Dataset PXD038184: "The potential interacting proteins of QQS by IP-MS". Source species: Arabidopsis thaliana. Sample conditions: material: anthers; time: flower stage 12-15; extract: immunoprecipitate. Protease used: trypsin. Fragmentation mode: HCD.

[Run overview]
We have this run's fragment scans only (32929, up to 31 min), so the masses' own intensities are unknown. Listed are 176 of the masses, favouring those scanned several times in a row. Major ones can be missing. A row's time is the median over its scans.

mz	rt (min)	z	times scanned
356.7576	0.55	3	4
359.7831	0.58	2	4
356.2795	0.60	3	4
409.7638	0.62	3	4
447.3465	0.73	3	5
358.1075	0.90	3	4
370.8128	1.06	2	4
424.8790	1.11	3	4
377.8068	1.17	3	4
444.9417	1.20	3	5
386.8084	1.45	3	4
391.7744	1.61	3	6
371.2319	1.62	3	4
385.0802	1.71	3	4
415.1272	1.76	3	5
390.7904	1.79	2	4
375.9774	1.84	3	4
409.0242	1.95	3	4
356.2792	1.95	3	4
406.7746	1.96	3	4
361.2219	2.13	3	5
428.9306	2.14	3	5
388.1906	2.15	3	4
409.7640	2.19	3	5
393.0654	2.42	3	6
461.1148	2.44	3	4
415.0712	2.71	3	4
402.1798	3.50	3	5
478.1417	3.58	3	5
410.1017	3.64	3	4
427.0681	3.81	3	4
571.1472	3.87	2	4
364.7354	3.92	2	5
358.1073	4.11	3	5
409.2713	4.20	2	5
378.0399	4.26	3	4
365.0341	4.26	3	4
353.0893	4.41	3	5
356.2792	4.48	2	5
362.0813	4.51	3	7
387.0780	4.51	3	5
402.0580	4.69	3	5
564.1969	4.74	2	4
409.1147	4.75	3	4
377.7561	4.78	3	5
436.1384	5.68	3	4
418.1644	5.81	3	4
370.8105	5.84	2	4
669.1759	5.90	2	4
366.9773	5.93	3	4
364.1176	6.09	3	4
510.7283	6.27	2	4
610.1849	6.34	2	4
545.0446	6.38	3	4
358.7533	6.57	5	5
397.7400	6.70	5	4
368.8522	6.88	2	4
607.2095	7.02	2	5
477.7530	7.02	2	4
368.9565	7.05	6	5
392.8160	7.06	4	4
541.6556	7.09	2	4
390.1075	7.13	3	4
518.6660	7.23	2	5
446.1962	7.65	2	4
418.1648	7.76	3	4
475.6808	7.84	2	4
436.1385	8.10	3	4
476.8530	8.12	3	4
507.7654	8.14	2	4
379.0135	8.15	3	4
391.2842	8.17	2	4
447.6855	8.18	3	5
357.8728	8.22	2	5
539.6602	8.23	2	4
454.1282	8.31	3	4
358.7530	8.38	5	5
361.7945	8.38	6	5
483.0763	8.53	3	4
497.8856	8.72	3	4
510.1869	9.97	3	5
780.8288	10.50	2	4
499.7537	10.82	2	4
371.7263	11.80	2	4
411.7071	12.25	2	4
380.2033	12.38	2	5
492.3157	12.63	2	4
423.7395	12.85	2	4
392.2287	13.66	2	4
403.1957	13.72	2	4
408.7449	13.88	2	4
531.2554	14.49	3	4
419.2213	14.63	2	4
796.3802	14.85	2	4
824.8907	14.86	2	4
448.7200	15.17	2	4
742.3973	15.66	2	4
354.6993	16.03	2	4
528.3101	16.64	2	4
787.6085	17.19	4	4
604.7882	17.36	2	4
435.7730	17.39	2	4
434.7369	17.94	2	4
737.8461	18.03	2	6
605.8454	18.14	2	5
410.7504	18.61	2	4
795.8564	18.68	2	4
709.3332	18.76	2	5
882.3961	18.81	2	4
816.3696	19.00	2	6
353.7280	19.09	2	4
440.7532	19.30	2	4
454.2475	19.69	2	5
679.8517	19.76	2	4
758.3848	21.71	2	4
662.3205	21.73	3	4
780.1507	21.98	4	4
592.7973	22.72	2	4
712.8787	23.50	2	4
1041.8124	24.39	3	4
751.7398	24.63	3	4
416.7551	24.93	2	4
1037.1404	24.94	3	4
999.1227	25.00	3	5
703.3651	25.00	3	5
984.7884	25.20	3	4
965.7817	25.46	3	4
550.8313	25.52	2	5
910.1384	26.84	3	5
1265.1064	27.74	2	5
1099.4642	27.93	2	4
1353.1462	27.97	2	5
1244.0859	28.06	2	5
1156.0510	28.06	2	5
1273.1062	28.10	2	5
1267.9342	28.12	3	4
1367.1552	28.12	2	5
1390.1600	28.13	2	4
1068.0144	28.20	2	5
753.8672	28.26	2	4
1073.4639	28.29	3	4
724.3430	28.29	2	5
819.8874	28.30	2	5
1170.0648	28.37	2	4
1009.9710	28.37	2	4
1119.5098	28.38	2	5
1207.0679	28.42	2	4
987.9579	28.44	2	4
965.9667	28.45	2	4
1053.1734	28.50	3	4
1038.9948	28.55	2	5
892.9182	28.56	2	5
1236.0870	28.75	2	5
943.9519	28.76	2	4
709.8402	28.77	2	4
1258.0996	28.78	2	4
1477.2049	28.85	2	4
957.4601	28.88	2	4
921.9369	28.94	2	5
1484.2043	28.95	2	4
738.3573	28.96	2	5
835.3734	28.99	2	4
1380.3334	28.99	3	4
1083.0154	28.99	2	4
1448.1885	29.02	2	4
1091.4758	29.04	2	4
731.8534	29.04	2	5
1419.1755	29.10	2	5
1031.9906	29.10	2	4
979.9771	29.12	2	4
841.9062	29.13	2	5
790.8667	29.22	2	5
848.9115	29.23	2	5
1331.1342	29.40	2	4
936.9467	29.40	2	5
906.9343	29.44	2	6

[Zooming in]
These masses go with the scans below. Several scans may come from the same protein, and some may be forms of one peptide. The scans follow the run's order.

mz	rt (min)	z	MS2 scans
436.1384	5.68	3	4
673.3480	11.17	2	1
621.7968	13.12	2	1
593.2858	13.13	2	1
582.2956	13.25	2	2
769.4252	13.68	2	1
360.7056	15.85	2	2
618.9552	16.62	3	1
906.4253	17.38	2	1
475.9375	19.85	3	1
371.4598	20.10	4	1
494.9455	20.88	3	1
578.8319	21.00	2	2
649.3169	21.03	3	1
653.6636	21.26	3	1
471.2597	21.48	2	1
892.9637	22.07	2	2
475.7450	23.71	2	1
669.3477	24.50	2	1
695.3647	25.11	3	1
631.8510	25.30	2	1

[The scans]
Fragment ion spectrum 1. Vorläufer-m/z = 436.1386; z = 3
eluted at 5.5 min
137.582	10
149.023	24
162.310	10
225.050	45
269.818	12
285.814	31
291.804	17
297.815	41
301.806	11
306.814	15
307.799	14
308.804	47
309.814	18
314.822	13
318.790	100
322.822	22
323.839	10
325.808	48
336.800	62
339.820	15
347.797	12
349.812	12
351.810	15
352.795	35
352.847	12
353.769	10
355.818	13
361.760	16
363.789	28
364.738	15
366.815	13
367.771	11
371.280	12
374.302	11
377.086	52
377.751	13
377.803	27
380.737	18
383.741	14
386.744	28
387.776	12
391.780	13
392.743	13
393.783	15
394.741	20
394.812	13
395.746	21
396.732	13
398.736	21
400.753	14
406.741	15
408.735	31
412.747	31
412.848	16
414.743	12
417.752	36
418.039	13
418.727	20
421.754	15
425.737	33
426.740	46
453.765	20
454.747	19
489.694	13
Labelled peaks: no assignments
Possible sequences: no reliable match

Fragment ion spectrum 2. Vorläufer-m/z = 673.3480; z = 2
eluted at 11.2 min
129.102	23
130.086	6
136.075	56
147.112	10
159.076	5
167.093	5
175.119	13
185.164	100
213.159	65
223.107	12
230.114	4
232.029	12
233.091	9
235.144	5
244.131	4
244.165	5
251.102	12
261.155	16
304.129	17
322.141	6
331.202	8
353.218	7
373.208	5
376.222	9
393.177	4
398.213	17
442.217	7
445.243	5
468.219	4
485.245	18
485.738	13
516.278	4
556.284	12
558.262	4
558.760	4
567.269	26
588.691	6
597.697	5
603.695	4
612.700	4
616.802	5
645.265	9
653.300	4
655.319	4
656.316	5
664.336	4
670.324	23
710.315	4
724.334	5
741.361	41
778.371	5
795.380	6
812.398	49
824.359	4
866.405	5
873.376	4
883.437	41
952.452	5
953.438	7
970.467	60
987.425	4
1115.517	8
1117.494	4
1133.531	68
Labelled peaks: 129.102 (y1-18); 130.086 (y1-17); 136.075 (immonium Y); 147.112 (y1); 159.076 (int SA); 185.164 (a2); 213.159 (b2); 223.107 (int YS-28); 230.114 (int SAA); 233.091 (int YS-18); 244.131 (y2-17); 251.102 (int YS); 261.155 (y2); 304.129 (int YSA-18); 322.141 (int YSA); 376.222 (b3); 393.177 (int YSAA); 398.213 (y3); 442.217 (y9^2+); 445.243 (b4-18); 468.219 (y4-17); 485.245 (y4); 485.738 (y10^2+); 516.278 (b5-18); 556.284 (y5); 558.262 (y11-18^2+); 558.760 (y11-17^2+); 567.269 (y11^2+); 616.802 (y12^2+); 653.300 (y6-17); 664.336 (prec-18^2+); 670.324 (y6); 724.334 (y7-17); 741.361 (y7); 812.398 (y8); 866.405 (y9-17); 883.437 (y9); 952.452 (y10-18); 953.438 (y10-17); 970.467 (y10); 1115.517 (y11-18); 1133.531 (y11)
Possible sequences: {"LVYSAAANASHNK": "firm, 99%"}
From: Large ribosomal subunit protein uL22c (rpl22, P56795)

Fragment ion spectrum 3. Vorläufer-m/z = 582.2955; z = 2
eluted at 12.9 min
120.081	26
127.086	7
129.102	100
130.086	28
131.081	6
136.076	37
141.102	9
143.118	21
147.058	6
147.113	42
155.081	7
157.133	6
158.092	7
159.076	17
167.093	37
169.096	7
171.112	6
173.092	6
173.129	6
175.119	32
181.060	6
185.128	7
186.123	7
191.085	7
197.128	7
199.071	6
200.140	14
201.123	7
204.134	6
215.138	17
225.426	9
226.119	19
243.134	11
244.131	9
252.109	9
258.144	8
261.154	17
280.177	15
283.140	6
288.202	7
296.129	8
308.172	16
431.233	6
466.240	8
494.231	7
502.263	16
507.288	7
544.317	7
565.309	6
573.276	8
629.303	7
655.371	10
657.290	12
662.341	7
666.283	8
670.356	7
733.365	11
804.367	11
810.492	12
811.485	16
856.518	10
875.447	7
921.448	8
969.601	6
Labelled peaks: 120.081 (immonium F); 129.102 (y1-18); 130.086 (y1-17); 136.076 (immonium Y); 147.113 (y1); 215.138 (a2); 243.134 (b2); 244.131 (y2-17); 261.154 (y2); 466.240 (a4); 494.231 (b4); 507.288 (y4); 573.276 (prec-18^2+); 629.303 (a5); 657.290 (b5); 670.356 (y5); 804.367 (b6); 921.448 (y7)
Possible sequences: {"IENHYFVNK": "firm, 99%"}
From: Proline iminopeptidase (PIP, P93732)

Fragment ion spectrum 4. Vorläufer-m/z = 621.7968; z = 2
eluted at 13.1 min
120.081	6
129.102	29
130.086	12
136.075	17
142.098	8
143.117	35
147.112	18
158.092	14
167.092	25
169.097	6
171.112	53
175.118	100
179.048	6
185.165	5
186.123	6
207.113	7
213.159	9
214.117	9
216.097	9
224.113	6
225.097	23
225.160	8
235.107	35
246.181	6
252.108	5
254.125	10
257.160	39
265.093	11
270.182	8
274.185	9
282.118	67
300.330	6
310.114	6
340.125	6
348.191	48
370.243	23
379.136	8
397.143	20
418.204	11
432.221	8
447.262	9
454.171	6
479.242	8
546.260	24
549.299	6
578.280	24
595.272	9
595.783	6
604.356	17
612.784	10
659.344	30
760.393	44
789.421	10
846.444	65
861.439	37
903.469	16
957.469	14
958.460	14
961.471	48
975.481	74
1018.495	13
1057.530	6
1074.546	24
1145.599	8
Labelled peaks: 120.081 (immonium F); 158.092 (y1-17); 175.118 (y1); 254.125 (a2); 282.118 (b2); 379.136 (b3-18); 397.143 (b3); 432.221 (y4); 454.171 (b4); 578.280 (y10^2+); 612.784 (prec-18^2+); 789.421 (y7); 846.444 (y8); 961.471 (y9)
Possible sequences: {"SH[Carbamidomethyl]DGPFIAGER": "fair, 75%", "other": "speculative, 25%"}
From: Glutathione S-transferase DHAR1, mitochondrial (DHAR1, Q9FWR4), if the peptide is right

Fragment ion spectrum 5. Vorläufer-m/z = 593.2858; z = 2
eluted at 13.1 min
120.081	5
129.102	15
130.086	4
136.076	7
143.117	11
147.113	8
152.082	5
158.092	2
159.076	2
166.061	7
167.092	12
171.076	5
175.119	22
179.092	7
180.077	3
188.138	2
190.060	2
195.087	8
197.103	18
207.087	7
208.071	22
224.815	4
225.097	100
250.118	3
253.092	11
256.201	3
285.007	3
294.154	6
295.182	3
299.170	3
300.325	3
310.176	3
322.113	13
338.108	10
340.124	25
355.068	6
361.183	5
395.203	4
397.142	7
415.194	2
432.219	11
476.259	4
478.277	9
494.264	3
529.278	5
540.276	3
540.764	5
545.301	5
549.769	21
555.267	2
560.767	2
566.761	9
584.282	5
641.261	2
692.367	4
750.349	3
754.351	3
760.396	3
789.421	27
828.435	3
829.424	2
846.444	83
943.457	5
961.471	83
Labelled peaks: 120.081 (immonium F); 158.092 (y1-17); 175.119 (y1); 197.103 (a2); 207.087 (b2-18); 225.097 (b2); 253.092 (int HD); 322.113 (b3-18); 340.124 (b3); 361.183 (y3); 397.142 (b4); 415.194 (y4-17); 432.219 (y4); 540.764 (y10-18^2+); 545.301 (y5); 549.769 (y10^2+); 584.282 (prec-18^2+); 641.261 (b6); 692.367 (y6); 754.351 (b7); 789.421 (y7); 828.435 (y8-18); 829.424 (y8-17); 846.444 (y8); 943.457 (y9-18); 961.471 (y9)
Possible sequences: {"SHDGPFIAGER": "firm, 99%"}
From: Glutathione S-transferase DHAR1, mitochondrial (DHAR1, Q9FWR4)

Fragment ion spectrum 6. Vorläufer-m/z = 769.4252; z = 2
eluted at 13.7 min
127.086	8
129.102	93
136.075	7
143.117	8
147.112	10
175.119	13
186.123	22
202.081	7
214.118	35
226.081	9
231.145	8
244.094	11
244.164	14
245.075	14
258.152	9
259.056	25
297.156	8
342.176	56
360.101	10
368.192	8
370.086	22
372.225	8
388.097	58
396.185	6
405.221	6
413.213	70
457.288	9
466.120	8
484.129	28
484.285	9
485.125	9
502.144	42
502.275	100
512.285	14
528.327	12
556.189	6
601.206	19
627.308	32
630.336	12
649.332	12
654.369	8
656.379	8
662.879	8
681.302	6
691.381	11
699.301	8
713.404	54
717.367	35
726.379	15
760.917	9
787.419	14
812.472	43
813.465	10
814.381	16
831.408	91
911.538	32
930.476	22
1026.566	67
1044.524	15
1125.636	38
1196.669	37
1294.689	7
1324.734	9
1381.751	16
Labelled peaks: 129.102 (a1); 147.112 (y1); 186.123 (a2); 214.118 (b2); 244.164 (y2); 342.176 (b3); 396.185 (b4-17); 413.213 (b4); 457.288 (y4); 484.285 (a5); 512.285 (b5); 528.327 (y5); 627.308 (b6); 656.379 (y6); 662.879 (y13^2+); 691.381 (y14^2+); 713.404 (y7); 726.379 (b7); 760.917 (prec-17^2+); 812.472 (y8); 911.538 (y9); 1026.566 (y10); 1125.636 (y11); 1196.669 (y12); 1294.689 (b13); 1324.734 (y13); 1381.751 (y14)
Possible sequences: {"[Carbamidomethyl]-VGQAVDVVGQAGRPK": "good, 85%", "other": "speculative, 15%"}
From: 26S proteasome non-ATPase regulatory subunit 2 homolog A (RPN1A, Q9SIV2) (or a close relative)

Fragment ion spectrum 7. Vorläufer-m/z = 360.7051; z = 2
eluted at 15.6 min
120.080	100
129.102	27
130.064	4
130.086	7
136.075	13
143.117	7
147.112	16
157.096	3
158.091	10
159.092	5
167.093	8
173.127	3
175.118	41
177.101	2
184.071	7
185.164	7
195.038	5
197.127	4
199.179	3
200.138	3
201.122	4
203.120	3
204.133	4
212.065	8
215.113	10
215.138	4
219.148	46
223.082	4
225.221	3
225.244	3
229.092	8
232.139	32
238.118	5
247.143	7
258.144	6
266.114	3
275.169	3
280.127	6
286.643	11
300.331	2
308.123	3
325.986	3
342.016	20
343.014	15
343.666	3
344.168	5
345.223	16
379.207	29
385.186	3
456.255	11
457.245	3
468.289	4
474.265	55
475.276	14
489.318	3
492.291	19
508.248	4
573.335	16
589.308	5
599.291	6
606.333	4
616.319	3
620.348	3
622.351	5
Labelled peaks: 120.080 (immonium F); 129.102 (y1-18); 130.086 (y1-17); 147.112 (y1); 204.133 (y2); 219.148 (a2); 229.092 (int NGG); 247.143 (b2); 474.265 (y5); 573.335 (y6)
Possible sequences: {"FVVNGGK": "good, 90%"}
From: D-amino-acid transaminase, chloroplastic (DAAT, Q8L493)

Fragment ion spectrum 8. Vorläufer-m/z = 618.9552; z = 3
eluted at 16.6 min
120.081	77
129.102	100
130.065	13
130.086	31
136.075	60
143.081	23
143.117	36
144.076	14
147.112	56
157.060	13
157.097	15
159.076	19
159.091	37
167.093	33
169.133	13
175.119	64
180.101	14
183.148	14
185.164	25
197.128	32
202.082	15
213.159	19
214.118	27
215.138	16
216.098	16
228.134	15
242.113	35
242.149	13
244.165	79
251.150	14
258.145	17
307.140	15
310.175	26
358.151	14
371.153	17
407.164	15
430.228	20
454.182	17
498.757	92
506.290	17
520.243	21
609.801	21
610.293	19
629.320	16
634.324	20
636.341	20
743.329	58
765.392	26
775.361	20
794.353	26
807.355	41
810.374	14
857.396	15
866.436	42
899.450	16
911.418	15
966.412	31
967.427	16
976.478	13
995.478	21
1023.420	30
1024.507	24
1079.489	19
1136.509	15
Labelled peaks: 120.081 (immonium F); 143.081 (b2); 175.119 (y1); 228.134 (int AVG); 242.149 (b3); 520.243 (y4-17); 634.324 (y5); 743.329 (y12^2+); 794.353 (y6); 807.355 (y14^2+); 966.412 (y7); 1023.420 (y8); 1136.509 (y9)
Possible sequences: {"AAVGAPDHLGD[Carbamidomethyl]C[Carbamidomethyl]PFSQR": "tentative, 55%", "AAVGAPDH[Carbamidomethyl]LGDC[Carbamidomethyl]PFSQR": "speculative, 15%", "AAVGAPD[Carbamidomethyl]HLGDC[Carbamidomethyl]PFSQR": "speculative, 5%", "other": "speculative, 25%"}
Localization is not certain.
From: Glutathione S-transferase DHAR1, mitochondrial (DHAR1, Q9FWR4), if the peptide is right

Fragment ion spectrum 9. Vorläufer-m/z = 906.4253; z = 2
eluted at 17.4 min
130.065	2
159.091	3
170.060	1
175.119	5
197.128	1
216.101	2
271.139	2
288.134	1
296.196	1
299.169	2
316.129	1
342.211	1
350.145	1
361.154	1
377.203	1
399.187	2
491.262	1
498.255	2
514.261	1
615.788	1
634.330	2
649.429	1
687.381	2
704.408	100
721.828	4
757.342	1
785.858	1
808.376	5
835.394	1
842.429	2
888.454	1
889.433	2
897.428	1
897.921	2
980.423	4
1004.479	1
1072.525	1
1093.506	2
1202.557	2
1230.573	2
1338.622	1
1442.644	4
Labelled peaks: 175.119 (y1); 299.169 (b4); 350.145 (int PDH); 615.788 (y10^2+); 634.330 (y5); 721.828 (y12^2+); 757.342 (y13^2+); 785.858 (y14^2+); 808.376 (y6); 835.394 (y15^2+); 897.428 (prec-18^2+); 897.921 (prec-17^2+); 980.423 (y8); 1004.479 (b11); 1093.506 (y9); 1230.573 (y10); 1442.644 (y12)
Possible sequences: {"AAVGAPDHLGDC[Propionamide]PFSQR": "good, 90%"}
From: Glutathione S-transferase DHAR1, mitochondrial (DHAR1, Q9FWR4)

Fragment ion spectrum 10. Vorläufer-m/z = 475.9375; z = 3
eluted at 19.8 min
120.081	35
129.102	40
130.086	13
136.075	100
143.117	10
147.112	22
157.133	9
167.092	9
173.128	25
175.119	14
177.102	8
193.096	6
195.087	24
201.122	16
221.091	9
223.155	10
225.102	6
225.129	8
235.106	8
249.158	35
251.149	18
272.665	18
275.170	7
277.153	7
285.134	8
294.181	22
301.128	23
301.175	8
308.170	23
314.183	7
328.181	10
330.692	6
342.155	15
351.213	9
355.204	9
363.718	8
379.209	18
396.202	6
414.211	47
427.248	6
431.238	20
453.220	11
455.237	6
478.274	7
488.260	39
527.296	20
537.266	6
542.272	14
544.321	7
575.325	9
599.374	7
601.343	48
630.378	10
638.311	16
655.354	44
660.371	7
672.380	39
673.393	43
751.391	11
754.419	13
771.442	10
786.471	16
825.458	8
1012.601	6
Labelled peaks: 120.081 (immonium F); 129.102 (y1-18); 130.086 (y1-17); 136.075 (immonium Y); 147.112 (y1); 167.092 (int GH-28); 195.087 (int GH); 223.155 (int HL-28); 249.158 (a2); 251.149 (int HL); 277.153 (b2); 285.134 (int HF); 294.181 (y2); 301.128 (int YH); 301.175 (y5^2+); 308.170 (int LGH); 328.181 (b5^2+); 342.155 (int GHF); 379.209 (int HLQ); 396.202 (b3-18); 414.211 (b3); 431.238 (y3); 455.237 (int LGHF); 478.274 (int HLQV); 488.260 (y4); 527.296 (b4); 542.272 (int YHLQ); 575.325 (y10^2+); 601.343 (y5); 655.354 (b5); 672.380 (y6); 754.419 (b6); 771.442 (y7); 825.458 (b7)
Possible sequences: {"LYHLQVALGHFK": "firm, 99%"}
From: Glutathione S-transferase DHAR1, mitochondrial (DHAR1, Q9FWR4)

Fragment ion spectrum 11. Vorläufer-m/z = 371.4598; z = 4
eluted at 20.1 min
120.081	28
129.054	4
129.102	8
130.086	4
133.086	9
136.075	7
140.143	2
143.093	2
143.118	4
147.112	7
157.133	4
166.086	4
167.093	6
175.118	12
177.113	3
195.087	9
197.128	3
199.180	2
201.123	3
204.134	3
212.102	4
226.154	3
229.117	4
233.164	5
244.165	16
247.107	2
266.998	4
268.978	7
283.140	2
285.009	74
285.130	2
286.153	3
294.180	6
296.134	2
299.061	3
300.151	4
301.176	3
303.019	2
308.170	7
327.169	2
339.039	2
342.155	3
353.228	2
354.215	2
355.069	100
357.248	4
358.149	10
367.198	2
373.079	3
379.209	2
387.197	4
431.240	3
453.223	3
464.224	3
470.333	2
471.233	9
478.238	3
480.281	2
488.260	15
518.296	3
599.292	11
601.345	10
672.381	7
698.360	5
Labelled peaks: 120.081 (immonium F); 129.102 (y1-18); 130.086 (y1-17); 136.075 (immonium Y); 143.118 (a1); 147.112 (y1); 294.180 (y2); 301.176 (y5^2+); 308.170 (int LGH); 342.155 (int GHF); 379.209 (int HLQ); 431.240 (y3); 453.223 (b3-18); 471.233 (b3); 488.260 (y4); 601.345 (y5); 672.381 (y6)
Possible sequences: {"[Carbamidomethyl]-LYHLQVALGHFK": "tentative, 45%", "LYH[Carbamidomethyl]LQVALGHFK": "speculative, 25%", "other": "speculative, 30%"}
Localization is not certain.
From: Glutathione S-transferase DHAR1, mitochondrial (DHAR1, Q9FWR4), if the peptide is right

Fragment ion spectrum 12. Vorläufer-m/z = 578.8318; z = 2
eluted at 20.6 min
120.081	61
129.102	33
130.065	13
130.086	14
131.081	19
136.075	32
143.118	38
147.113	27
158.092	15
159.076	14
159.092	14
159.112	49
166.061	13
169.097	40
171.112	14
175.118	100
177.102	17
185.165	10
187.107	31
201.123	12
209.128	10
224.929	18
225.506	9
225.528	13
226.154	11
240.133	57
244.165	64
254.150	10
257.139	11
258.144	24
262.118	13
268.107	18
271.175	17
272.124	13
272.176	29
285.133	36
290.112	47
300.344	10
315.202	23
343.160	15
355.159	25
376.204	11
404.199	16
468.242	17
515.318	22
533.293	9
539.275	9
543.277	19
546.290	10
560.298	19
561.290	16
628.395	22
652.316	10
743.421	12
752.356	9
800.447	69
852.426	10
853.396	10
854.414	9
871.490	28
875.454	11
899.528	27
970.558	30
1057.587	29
Labelled peaks: 129.102 (y1-18); 130.086 (y1-17); 147.113 (y1); 159.112 (a2); 169.097 (b2-18); 187.107 (b2); 226.154 (y2-18); 240.133 (b3-18); 244.165 (y2); 258.144 (b3); 315.202 (y3); 343.160 (int AVD[Carbamidomethyl]); 515.318 (y5); 800.447 (y7); 970.558 (y9); 1057.587 (y10)
Possible sequences: {"VSAVD[Carbamidomethyl]LSLAPK": "fair, 75%", "other": "speculative, 25%"}
From: Glutathione S-transferase DHAR1, mitochondrial (DHAR1, Q9FWR4), if the peptide is right

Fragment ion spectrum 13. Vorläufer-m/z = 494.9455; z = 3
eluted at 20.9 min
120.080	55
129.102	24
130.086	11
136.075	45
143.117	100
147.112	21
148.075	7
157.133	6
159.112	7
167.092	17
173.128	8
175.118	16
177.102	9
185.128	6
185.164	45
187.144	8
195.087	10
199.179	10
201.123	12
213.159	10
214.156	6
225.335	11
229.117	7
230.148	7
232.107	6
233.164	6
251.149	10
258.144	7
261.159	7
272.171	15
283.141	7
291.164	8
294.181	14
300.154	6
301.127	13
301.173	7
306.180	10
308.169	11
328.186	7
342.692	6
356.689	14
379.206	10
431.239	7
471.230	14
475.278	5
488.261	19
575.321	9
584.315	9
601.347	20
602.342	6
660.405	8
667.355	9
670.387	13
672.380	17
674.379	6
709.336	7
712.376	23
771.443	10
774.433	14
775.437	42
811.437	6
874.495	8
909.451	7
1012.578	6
Labelled peaks: 120.080 (immonium F); 129.102 (y1-18); 130.086 (y1-17); 136.075 (immonium Y); 143.117 (a1); 147.112 (y1); 157.133 (int AL-28); 167.092 (int GH-28); 185.128 (int AL); 195.087 (int GH); 251.149 (int HL); 294.181 (y2); 301.127 (int YH); 301.173 (y5^2+); 306.180 (a2); 308.169 (int LGH); 328.186 (y6-17^2+); 356.689 (b5^2+); 379.206 (int HLQ); 431.239 (y3); 471.230 (b3); 488.261 (y4); 575.321 (y10^2+); 584.315 (b4); 601.347 (y5); 672.380 (y6); 712.376 (b5); 771.443 (y7); 811.437 (b6); 1012.578 (y9)
Possible sequences: {"[Carbamidomethyl]-LYHLQVALGHFK": "tentative, 50%", "LYH[Carbamidomethyl]LQVALGHFK": "speculative, 20%", "other": "speculative, 30%"}
Localization is not certain.
From: Glutathione S-transferase DHAR1, mitochondrial (DHAR1, Q9FWR4), if the peptide is right

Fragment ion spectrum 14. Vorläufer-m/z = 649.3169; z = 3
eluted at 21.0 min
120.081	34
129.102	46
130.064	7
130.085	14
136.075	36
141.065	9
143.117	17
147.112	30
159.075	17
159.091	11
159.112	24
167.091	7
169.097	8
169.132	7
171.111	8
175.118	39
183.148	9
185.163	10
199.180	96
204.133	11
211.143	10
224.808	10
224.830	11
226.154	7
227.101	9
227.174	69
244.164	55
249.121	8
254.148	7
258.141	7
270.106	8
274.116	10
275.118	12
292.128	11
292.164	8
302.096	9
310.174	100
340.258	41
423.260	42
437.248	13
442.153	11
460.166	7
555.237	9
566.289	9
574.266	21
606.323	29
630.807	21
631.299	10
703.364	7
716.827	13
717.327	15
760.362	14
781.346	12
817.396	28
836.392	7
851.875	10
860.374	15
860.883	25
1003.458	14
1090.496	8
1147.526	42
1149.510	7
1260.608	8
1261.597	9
Labelled peaks: 136.075 (immonium Y); 159.091 (immonium W); 175.118 (y1); 199.180 (a2); 227.174 (b2); 258.141 (int IGS); 302.096 (int EGD); 437.248 (y3); 566.289 (y4); 574.266 (y9^2+); 630.807 (y10^2+); 716.827 (y12^2+); 717.327 (y12^2+ isotope); 760.362 (y5); 781.346 (y13^2+); 817.396 (y6); 851.875 (y15-17^2+); 860.374 (y15^2+); 860.883 (y15^2+ isotope); 1003.458 (y7); 1090.496 (y8); 1147.526 (y9); 1260.608 (y10)
Possible sequences: {"LIGTEGDIGSWGH[Carbamidomethyl]EYVR": "fair, 75%", "other": "speculative, 25%"}
From: 26S proteasome non-ATPase regulatory subunit 2 homolog A (RPN1A, Q9SIV2), if the peptide is right

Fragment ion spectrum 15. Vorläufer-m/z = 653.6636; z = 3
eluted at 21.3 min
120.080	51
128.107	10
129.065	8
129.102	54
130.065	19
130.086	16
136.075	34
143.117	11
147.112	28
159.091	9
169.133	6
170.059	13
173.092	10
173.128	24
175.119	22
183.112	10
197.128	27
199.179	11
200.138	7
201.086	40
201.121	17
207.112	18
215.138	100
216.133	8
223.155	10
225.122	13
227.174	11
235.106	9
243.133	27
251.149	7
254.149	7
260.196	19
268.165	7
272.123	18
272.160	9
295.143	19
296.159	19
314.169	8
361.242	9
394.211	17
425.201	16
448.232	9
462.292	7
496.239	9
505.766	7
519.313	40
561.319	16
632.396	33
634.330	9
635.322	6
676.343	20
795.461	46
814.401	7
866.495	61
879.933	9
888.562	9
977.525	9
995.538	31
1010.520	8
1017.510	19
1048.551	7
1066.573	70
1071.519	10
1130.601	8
Labelled peaks: 120.080 (immonium F); 173.128 (a2); 175.119 (y1); 183.112 (b2-18); 201.121 (b2); 448.232 (y3); 561.319 (y4); 634.330 (y10^2+); 676.343 (y5); 879.933 (y14^2+); 1017.510 (y8); 1130.601 (y9)
Possible sequences: {"VTTEFNHINNLDLVC[Propionamide]R": "fair, 75%", "other": "speculative, 25%"}
From: Phytochrome-associated serine/threonine-protein phosphatase 1 (FYPP1, Q9SX52), if the peptide is right

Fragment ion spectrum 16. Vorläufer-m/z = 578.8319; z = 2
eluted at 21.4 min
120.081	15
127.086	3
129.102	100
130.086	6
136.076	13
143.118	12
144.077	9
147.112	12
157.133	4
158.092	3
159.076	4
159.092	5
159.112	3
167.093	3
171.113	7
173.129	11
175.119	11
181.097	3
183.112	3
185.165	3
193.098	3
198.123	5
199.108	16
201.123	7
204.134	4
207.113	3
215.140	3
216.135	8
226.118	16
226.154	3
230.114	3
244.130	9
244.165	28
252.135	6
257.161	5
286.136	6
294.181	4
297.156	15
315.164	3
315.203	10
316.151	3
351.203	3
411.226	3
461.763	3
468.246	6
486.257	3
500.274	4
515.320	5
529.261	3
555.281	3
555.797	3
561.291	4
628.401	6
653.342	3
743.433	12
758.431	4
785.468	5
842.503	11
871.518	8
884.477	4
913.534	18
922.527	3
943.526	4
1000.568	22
Labelled peaks: 129.102 (a1); 130.086 (y1-17); 143.118 (int AV-28); 147.112 (y1); 159.076 (int SA); 171.113 (int AV); 173.129 (int LS-28); 183.112 (int LS-18); 201.123 (int LS); 216.135 (a2); 226.118 (b2-18); 226.154 (y2-18); 244.130 (b2); 244.165 (y2); 297.156 (b3-18); 315.164 (b3); 315.203 (y3); 316.151 (int DLS); 515.320 (y5); 529.261 (b5); 628.401 (y6); 743.433 (y7); 842.503 (y8); 913.534 (y9); 1000.568 (y10)
Possible sequences: {"[Carbamidomethyl]-VSAVDLSLAPK": "good, 85%", "other": "speculative, 15%"}
From: Glutathione S-transferase DHAR1, mitochondrial (DHAR1, Q9FWR4)

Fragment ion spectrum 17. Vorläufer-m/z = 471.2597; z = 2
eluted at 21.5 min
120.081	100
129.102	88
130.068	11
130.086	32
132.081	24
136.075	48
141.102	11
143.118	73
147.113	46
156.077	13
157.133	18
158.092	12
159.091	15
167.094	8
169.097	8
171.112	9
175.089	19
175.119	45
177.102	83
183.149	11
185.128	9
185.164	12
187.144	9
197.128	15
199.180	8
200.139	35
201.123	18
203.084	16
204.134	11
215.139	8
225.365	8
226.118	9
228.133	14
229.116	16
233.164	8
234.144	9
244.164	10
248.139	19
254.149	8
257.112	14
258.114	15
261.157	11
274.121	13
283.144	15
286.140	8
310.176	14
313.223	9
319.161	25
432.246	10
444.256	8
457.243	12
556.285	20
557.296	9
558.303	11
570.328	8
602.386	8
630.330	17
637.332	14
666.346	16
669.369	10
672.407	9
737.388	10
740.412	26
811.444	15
Labelled peaks: 120.081 (immonium F); 129.102 (y1-18); 130.086 (y1-17); 136.075 (immonium Y); 147.113 (y1); 228.133 (int GGL); 310.176 (y2); 457.243 (y3); 570.328 (y4)
Possible sequences: {"[Carbamidomethyl]-SGGLIFYK": "fair, 70%", "other": "speculative, 30%"}
From: Trafficking protein particle complex subunit (TRAPPC4, Q9LZ97), if the peptide is right

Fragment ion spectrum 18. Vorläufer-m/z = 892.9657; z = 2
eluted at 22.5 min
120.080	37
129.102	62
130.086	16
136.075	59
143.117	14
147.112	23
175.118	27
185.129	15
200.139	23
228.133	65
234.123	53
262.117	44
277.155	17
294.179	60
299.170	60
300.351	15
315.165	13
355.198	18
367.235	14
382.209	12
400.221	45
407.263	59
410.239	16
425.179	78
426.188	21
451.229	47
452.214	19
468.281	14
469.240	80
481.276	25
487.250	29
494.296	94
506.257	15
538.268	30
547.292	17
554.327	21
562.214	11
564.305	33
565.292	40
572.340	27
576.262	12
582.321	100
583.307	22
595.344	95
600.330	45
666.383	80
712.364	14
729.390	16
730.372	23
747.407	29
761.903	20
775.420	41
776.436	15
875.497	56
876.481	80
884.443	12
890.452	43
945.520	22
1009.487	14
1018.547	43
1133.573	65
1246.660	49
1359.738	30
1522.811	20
Labelled peaks: 120.080 (immonium F); 136.075 (immonium Y); 175.118 (y1); 234.123 (a2); 262.117 (b2); 425.179 (b3); 506.257 (y4); 538.268 (b4); 761.903 (y13^2+); 775.420 (y7); 890.452 (y8); 1009.487 (b8); 1018.547 (y9); 1133.573 (y10); 1246.660 (y11); 1359.738 (y12); 1522.811 (y13)
Possible sequences: {"NFYLIDKDGLVTTER at M+1": "firm, 99%"}
From: NAD-dependent malic enzyme 2, mitochondrial (NAD-ME2, Q8L7K9)

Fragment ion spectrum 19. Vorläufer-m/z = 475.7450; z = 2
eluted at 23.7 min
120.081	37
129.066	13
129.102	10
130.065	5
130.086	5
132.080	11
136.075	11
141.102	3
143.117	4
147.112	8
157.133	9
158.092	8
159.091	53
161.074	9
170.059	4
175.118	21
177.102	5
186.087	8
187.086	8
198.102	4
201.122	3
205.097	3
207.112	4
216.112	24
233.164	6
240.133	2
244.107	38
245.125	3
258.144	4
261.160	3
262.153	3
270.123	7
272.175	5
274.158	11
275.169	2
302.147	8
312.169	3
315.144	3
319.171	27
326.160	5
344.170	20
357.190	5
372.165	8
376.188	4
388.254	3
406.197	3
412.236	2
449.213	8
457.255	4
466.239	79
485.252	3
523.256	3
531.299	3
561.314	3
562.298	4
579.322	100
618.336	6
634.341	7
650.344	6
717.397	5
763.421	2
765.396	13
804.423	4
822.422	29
Labelled peaks: 120.081 (immonium F); 129.066 (b2); 158.092 (a3); 159.091 (immonium W); 175.118 (y1); 177.102 (int FG-28); 186.087 (b3); 205.097 (int FG); 216.112 (int GW-28); 233.164 (int LF-28); 244.107 (int GW); 245.125 (y2-17); 261.160 (int LF); 262.153 (y2); 302.147 (y3-17); 315.144 (int AGW); 319.171 (y3); 344.170 (a4); 357.190 (int GWL); 372.165 (b4); 449.213 (y4-17); 457.255 (a5); 466.239 (y4); 485.252 (b5); 561.314 (y5-18); 562.298 (y5-17); 579.322 (y5); 765.396 (y6); 822.422 (y7)
Possible sequences: {"GAGWLFGSR": "firm, 99%"}
From: Phytochrome-associated serine/threonine-protein phosphatase 1 (FYPP1, Q9SX52) (or a close relative)

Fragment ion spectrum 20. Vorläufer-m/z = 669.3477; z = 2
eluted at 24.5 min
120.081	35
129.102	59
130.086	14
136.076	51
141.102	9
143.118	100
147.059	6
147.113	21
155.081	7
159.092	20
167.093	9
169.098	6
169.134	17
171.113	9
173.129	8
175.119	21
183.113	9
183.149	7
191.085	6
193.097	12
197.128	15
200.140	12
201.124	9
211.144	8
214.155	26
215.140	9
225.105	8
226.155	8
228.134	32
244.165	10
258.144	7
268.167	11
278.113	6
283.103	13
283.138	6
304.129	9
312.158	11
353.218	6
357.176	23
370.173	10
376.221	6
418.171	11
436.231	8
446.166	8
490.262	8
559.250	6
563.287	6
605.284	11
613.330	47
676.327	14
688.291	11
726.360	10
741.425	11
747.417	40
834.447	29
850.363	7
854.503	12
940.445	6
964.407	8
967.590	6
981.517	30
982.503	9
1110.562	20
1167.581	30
Labelled peaks: 120.081 (immonium F); 143.118 (a1); 171.113 (b1); 175.119 (y1); 200.140 (a2); 228.134 (b2); 357.176 (b3); 436.231 (y3); 747.417 (y6); 834.447 (y7); 981.517 (y8); 1110.562 (y9); 1167.581 (y10)
Possible sequences: {"[Carbamidomethyl]-LGEFSPTINFR": "good, 85%", "other": "speculative, 15%"}
From: Small ribosomal subunit protein uS19c (rps19, P56808)

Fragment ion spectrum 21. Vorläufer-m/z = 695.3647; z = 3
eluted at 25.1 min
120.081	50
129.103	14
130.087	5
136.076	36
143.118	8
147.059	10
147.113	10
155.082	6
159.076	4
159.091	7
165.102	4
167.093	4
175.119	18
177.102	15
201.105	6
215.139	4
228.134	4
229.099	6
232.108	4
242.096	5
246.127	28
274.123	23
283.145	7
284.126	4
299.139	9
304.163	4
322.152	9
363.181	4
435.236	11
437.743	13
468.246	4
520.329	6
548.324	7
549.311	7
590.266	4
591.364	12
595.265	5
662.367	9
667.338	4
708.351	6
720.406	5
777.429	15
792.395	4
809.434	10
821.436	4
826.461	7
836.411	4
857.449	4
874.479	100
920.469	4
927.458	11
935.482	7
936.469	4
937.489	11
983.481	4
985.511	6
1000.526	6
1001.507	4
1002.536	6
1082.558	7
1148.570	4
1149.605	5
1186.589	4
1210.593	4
Labelled peaks: 120.081 (immonium F); 155.082 (int PG); 175.119 (y1); 228.134 (int LN); 246.127 (a2); 274.123 (b2); 284.126 (int PGE); 322.152 (int PSH); 435.236 (int PSHI); 437.743 (y8^2+); 468.246 (b8^2+); 520.329 (y4); 548.324 (int PSHIL); 591.364 (y5); 595.265 (b5); 662.367 (int PSHILN); 708.351 (b6); 720.406 (y6); 777.429 (y7); 821.436 (b7); 857.449 (y15^2+); 874.479 (y8); 935.482 (b8); 985.511 (y9-17); 1002.536 (y9); 1082.558 (b9); 1149.605 (y10); 1210.593 (b10)
Possible sequences: {"VC[Propionamide]PSHILNFQPGEAFVVR": "fair, 75%", "other": "speculative, 25%"}
From: Beta carbonic anhydrase 4 (BCA4, Q94CE4), if the peptide is right

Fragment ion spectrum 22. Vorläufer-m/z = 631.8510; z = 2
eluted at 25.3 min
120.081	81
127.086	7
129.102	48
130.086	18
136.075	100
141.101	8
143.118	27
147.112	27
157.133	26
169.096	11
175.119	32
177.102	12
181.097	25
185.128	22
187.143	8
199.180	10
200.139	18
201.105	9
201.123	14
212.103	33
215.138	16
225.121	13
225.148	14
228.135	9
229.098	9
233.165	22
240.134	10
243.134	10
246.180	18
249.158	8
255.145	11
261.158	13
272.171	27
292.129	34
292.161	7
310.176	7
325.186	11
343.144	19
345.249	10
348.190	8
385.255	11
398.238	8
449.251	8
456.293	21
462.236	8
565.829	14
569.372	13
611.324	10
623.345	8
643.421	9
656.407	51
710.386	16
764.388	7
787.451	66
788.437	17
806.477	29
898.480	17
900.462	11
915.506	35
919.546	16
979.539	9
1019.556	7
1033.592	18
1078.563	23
Labelled peaks: 136.075 (immonium Y); 157.133 (a2); 175.119 (y1); 185.128 (b2); 255.145 (y2-17); 272.171 (y2); 348.190 (b3); 385.255 (y3); 449.251 (y8-18^2+); 456.293 (y4); 569.372 (y5); 656.407 (y6); 787.451 (y7); 898.480 (y8-17); 915.506 (y8); 1078.563 (y9)
Possible sequences: {"ALYQMSLALPR": "firm, 99%"}
From: Flavonol-3-O-rhamnosyltransferase (UGT78D1, Q9S9P6)

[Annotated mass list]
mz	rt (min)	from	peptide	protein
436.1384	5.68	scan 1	unknown	-
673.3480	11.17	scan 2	LVYSAAANASHNK	rpl22
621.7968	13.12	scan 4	SH[Carbamidomethyl]DGPFIAGER (uncertain)	DHAR1, if the peptide is right
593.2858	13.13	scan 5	SHDGPFIAGER	DHAR1
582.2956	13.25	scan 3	IENHYFVNK	PIP
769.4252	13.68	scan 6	[Carbamidomethyl]-VGQAVDVVGQAGRPK	RPN1A (or a close relative)
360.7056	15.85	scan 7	FVVNGGK	DAAT
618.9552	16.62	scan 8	AAVGAPDHLGD[Carbamidomethyl]C[Carbamidomethyl]PFSQR (uncertain)	DHAR1, if the peptide is right
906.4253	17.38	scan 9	AAVGAPDHLGDC[Propionamide]PFSQR	DHAR1
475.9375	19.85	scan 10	LYHLQVALGHFK	DHAR1
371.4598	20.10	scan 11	[Carbamidomethyl]-LYHLQVALGHFK (only a guess)	DHAR1, if the peptide is right
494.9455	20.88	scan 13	[Carbamidomethyl]-LYHLQVALGHFK (only a guess)	DHAR1, if the peptide is right
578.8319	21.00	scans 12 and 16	[Carbamidomethyl]-VSAVDLSLAPK	DHAR1
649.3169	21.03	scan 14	LIGTEGDIGSWGH[Carbamidomethyl]EYVR (uncertain)	RPN1A, if the peptide is right
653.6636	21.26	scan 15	VTTEFNHINNLDLVC[Propionamide]R (uncertain)	FYPP1, if the peptide is right
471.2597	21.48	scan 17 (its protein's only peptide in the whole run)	[Carbamidomethyl]-SGGLIFYK (uncertain)	TRAPPC4, if the peptide is right (rests on one peptide)
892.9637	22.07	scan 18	NFYLIDKDGLVTTER at M+1	NAD-ME2
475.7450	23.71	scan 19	GAGWLFGSR	FYPP1 (or a close relative)
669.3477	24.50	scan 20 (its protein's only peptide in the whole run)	[Carbamidomethyl]-LGEFSPTINFR	rps19 (rests on one peptide)
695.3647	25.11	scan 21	VC[Propionamide]PSHILNFQPGEAFVVR (uncertain)	BCA4, if the peptide is right
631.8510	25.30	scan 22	ALYQMSLALPR	UGT78D1

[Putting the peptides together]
- Scans 5, 9, 10 and 16: 4 peptides of Glutathione S-transferase DHAR1, mitochondrial (DHAR1, Q9FWR4). These scans cover residues 9-25 and 136-169 of its 213 residues. Scans 4, 8, 11, 12 and 13 may belong here too.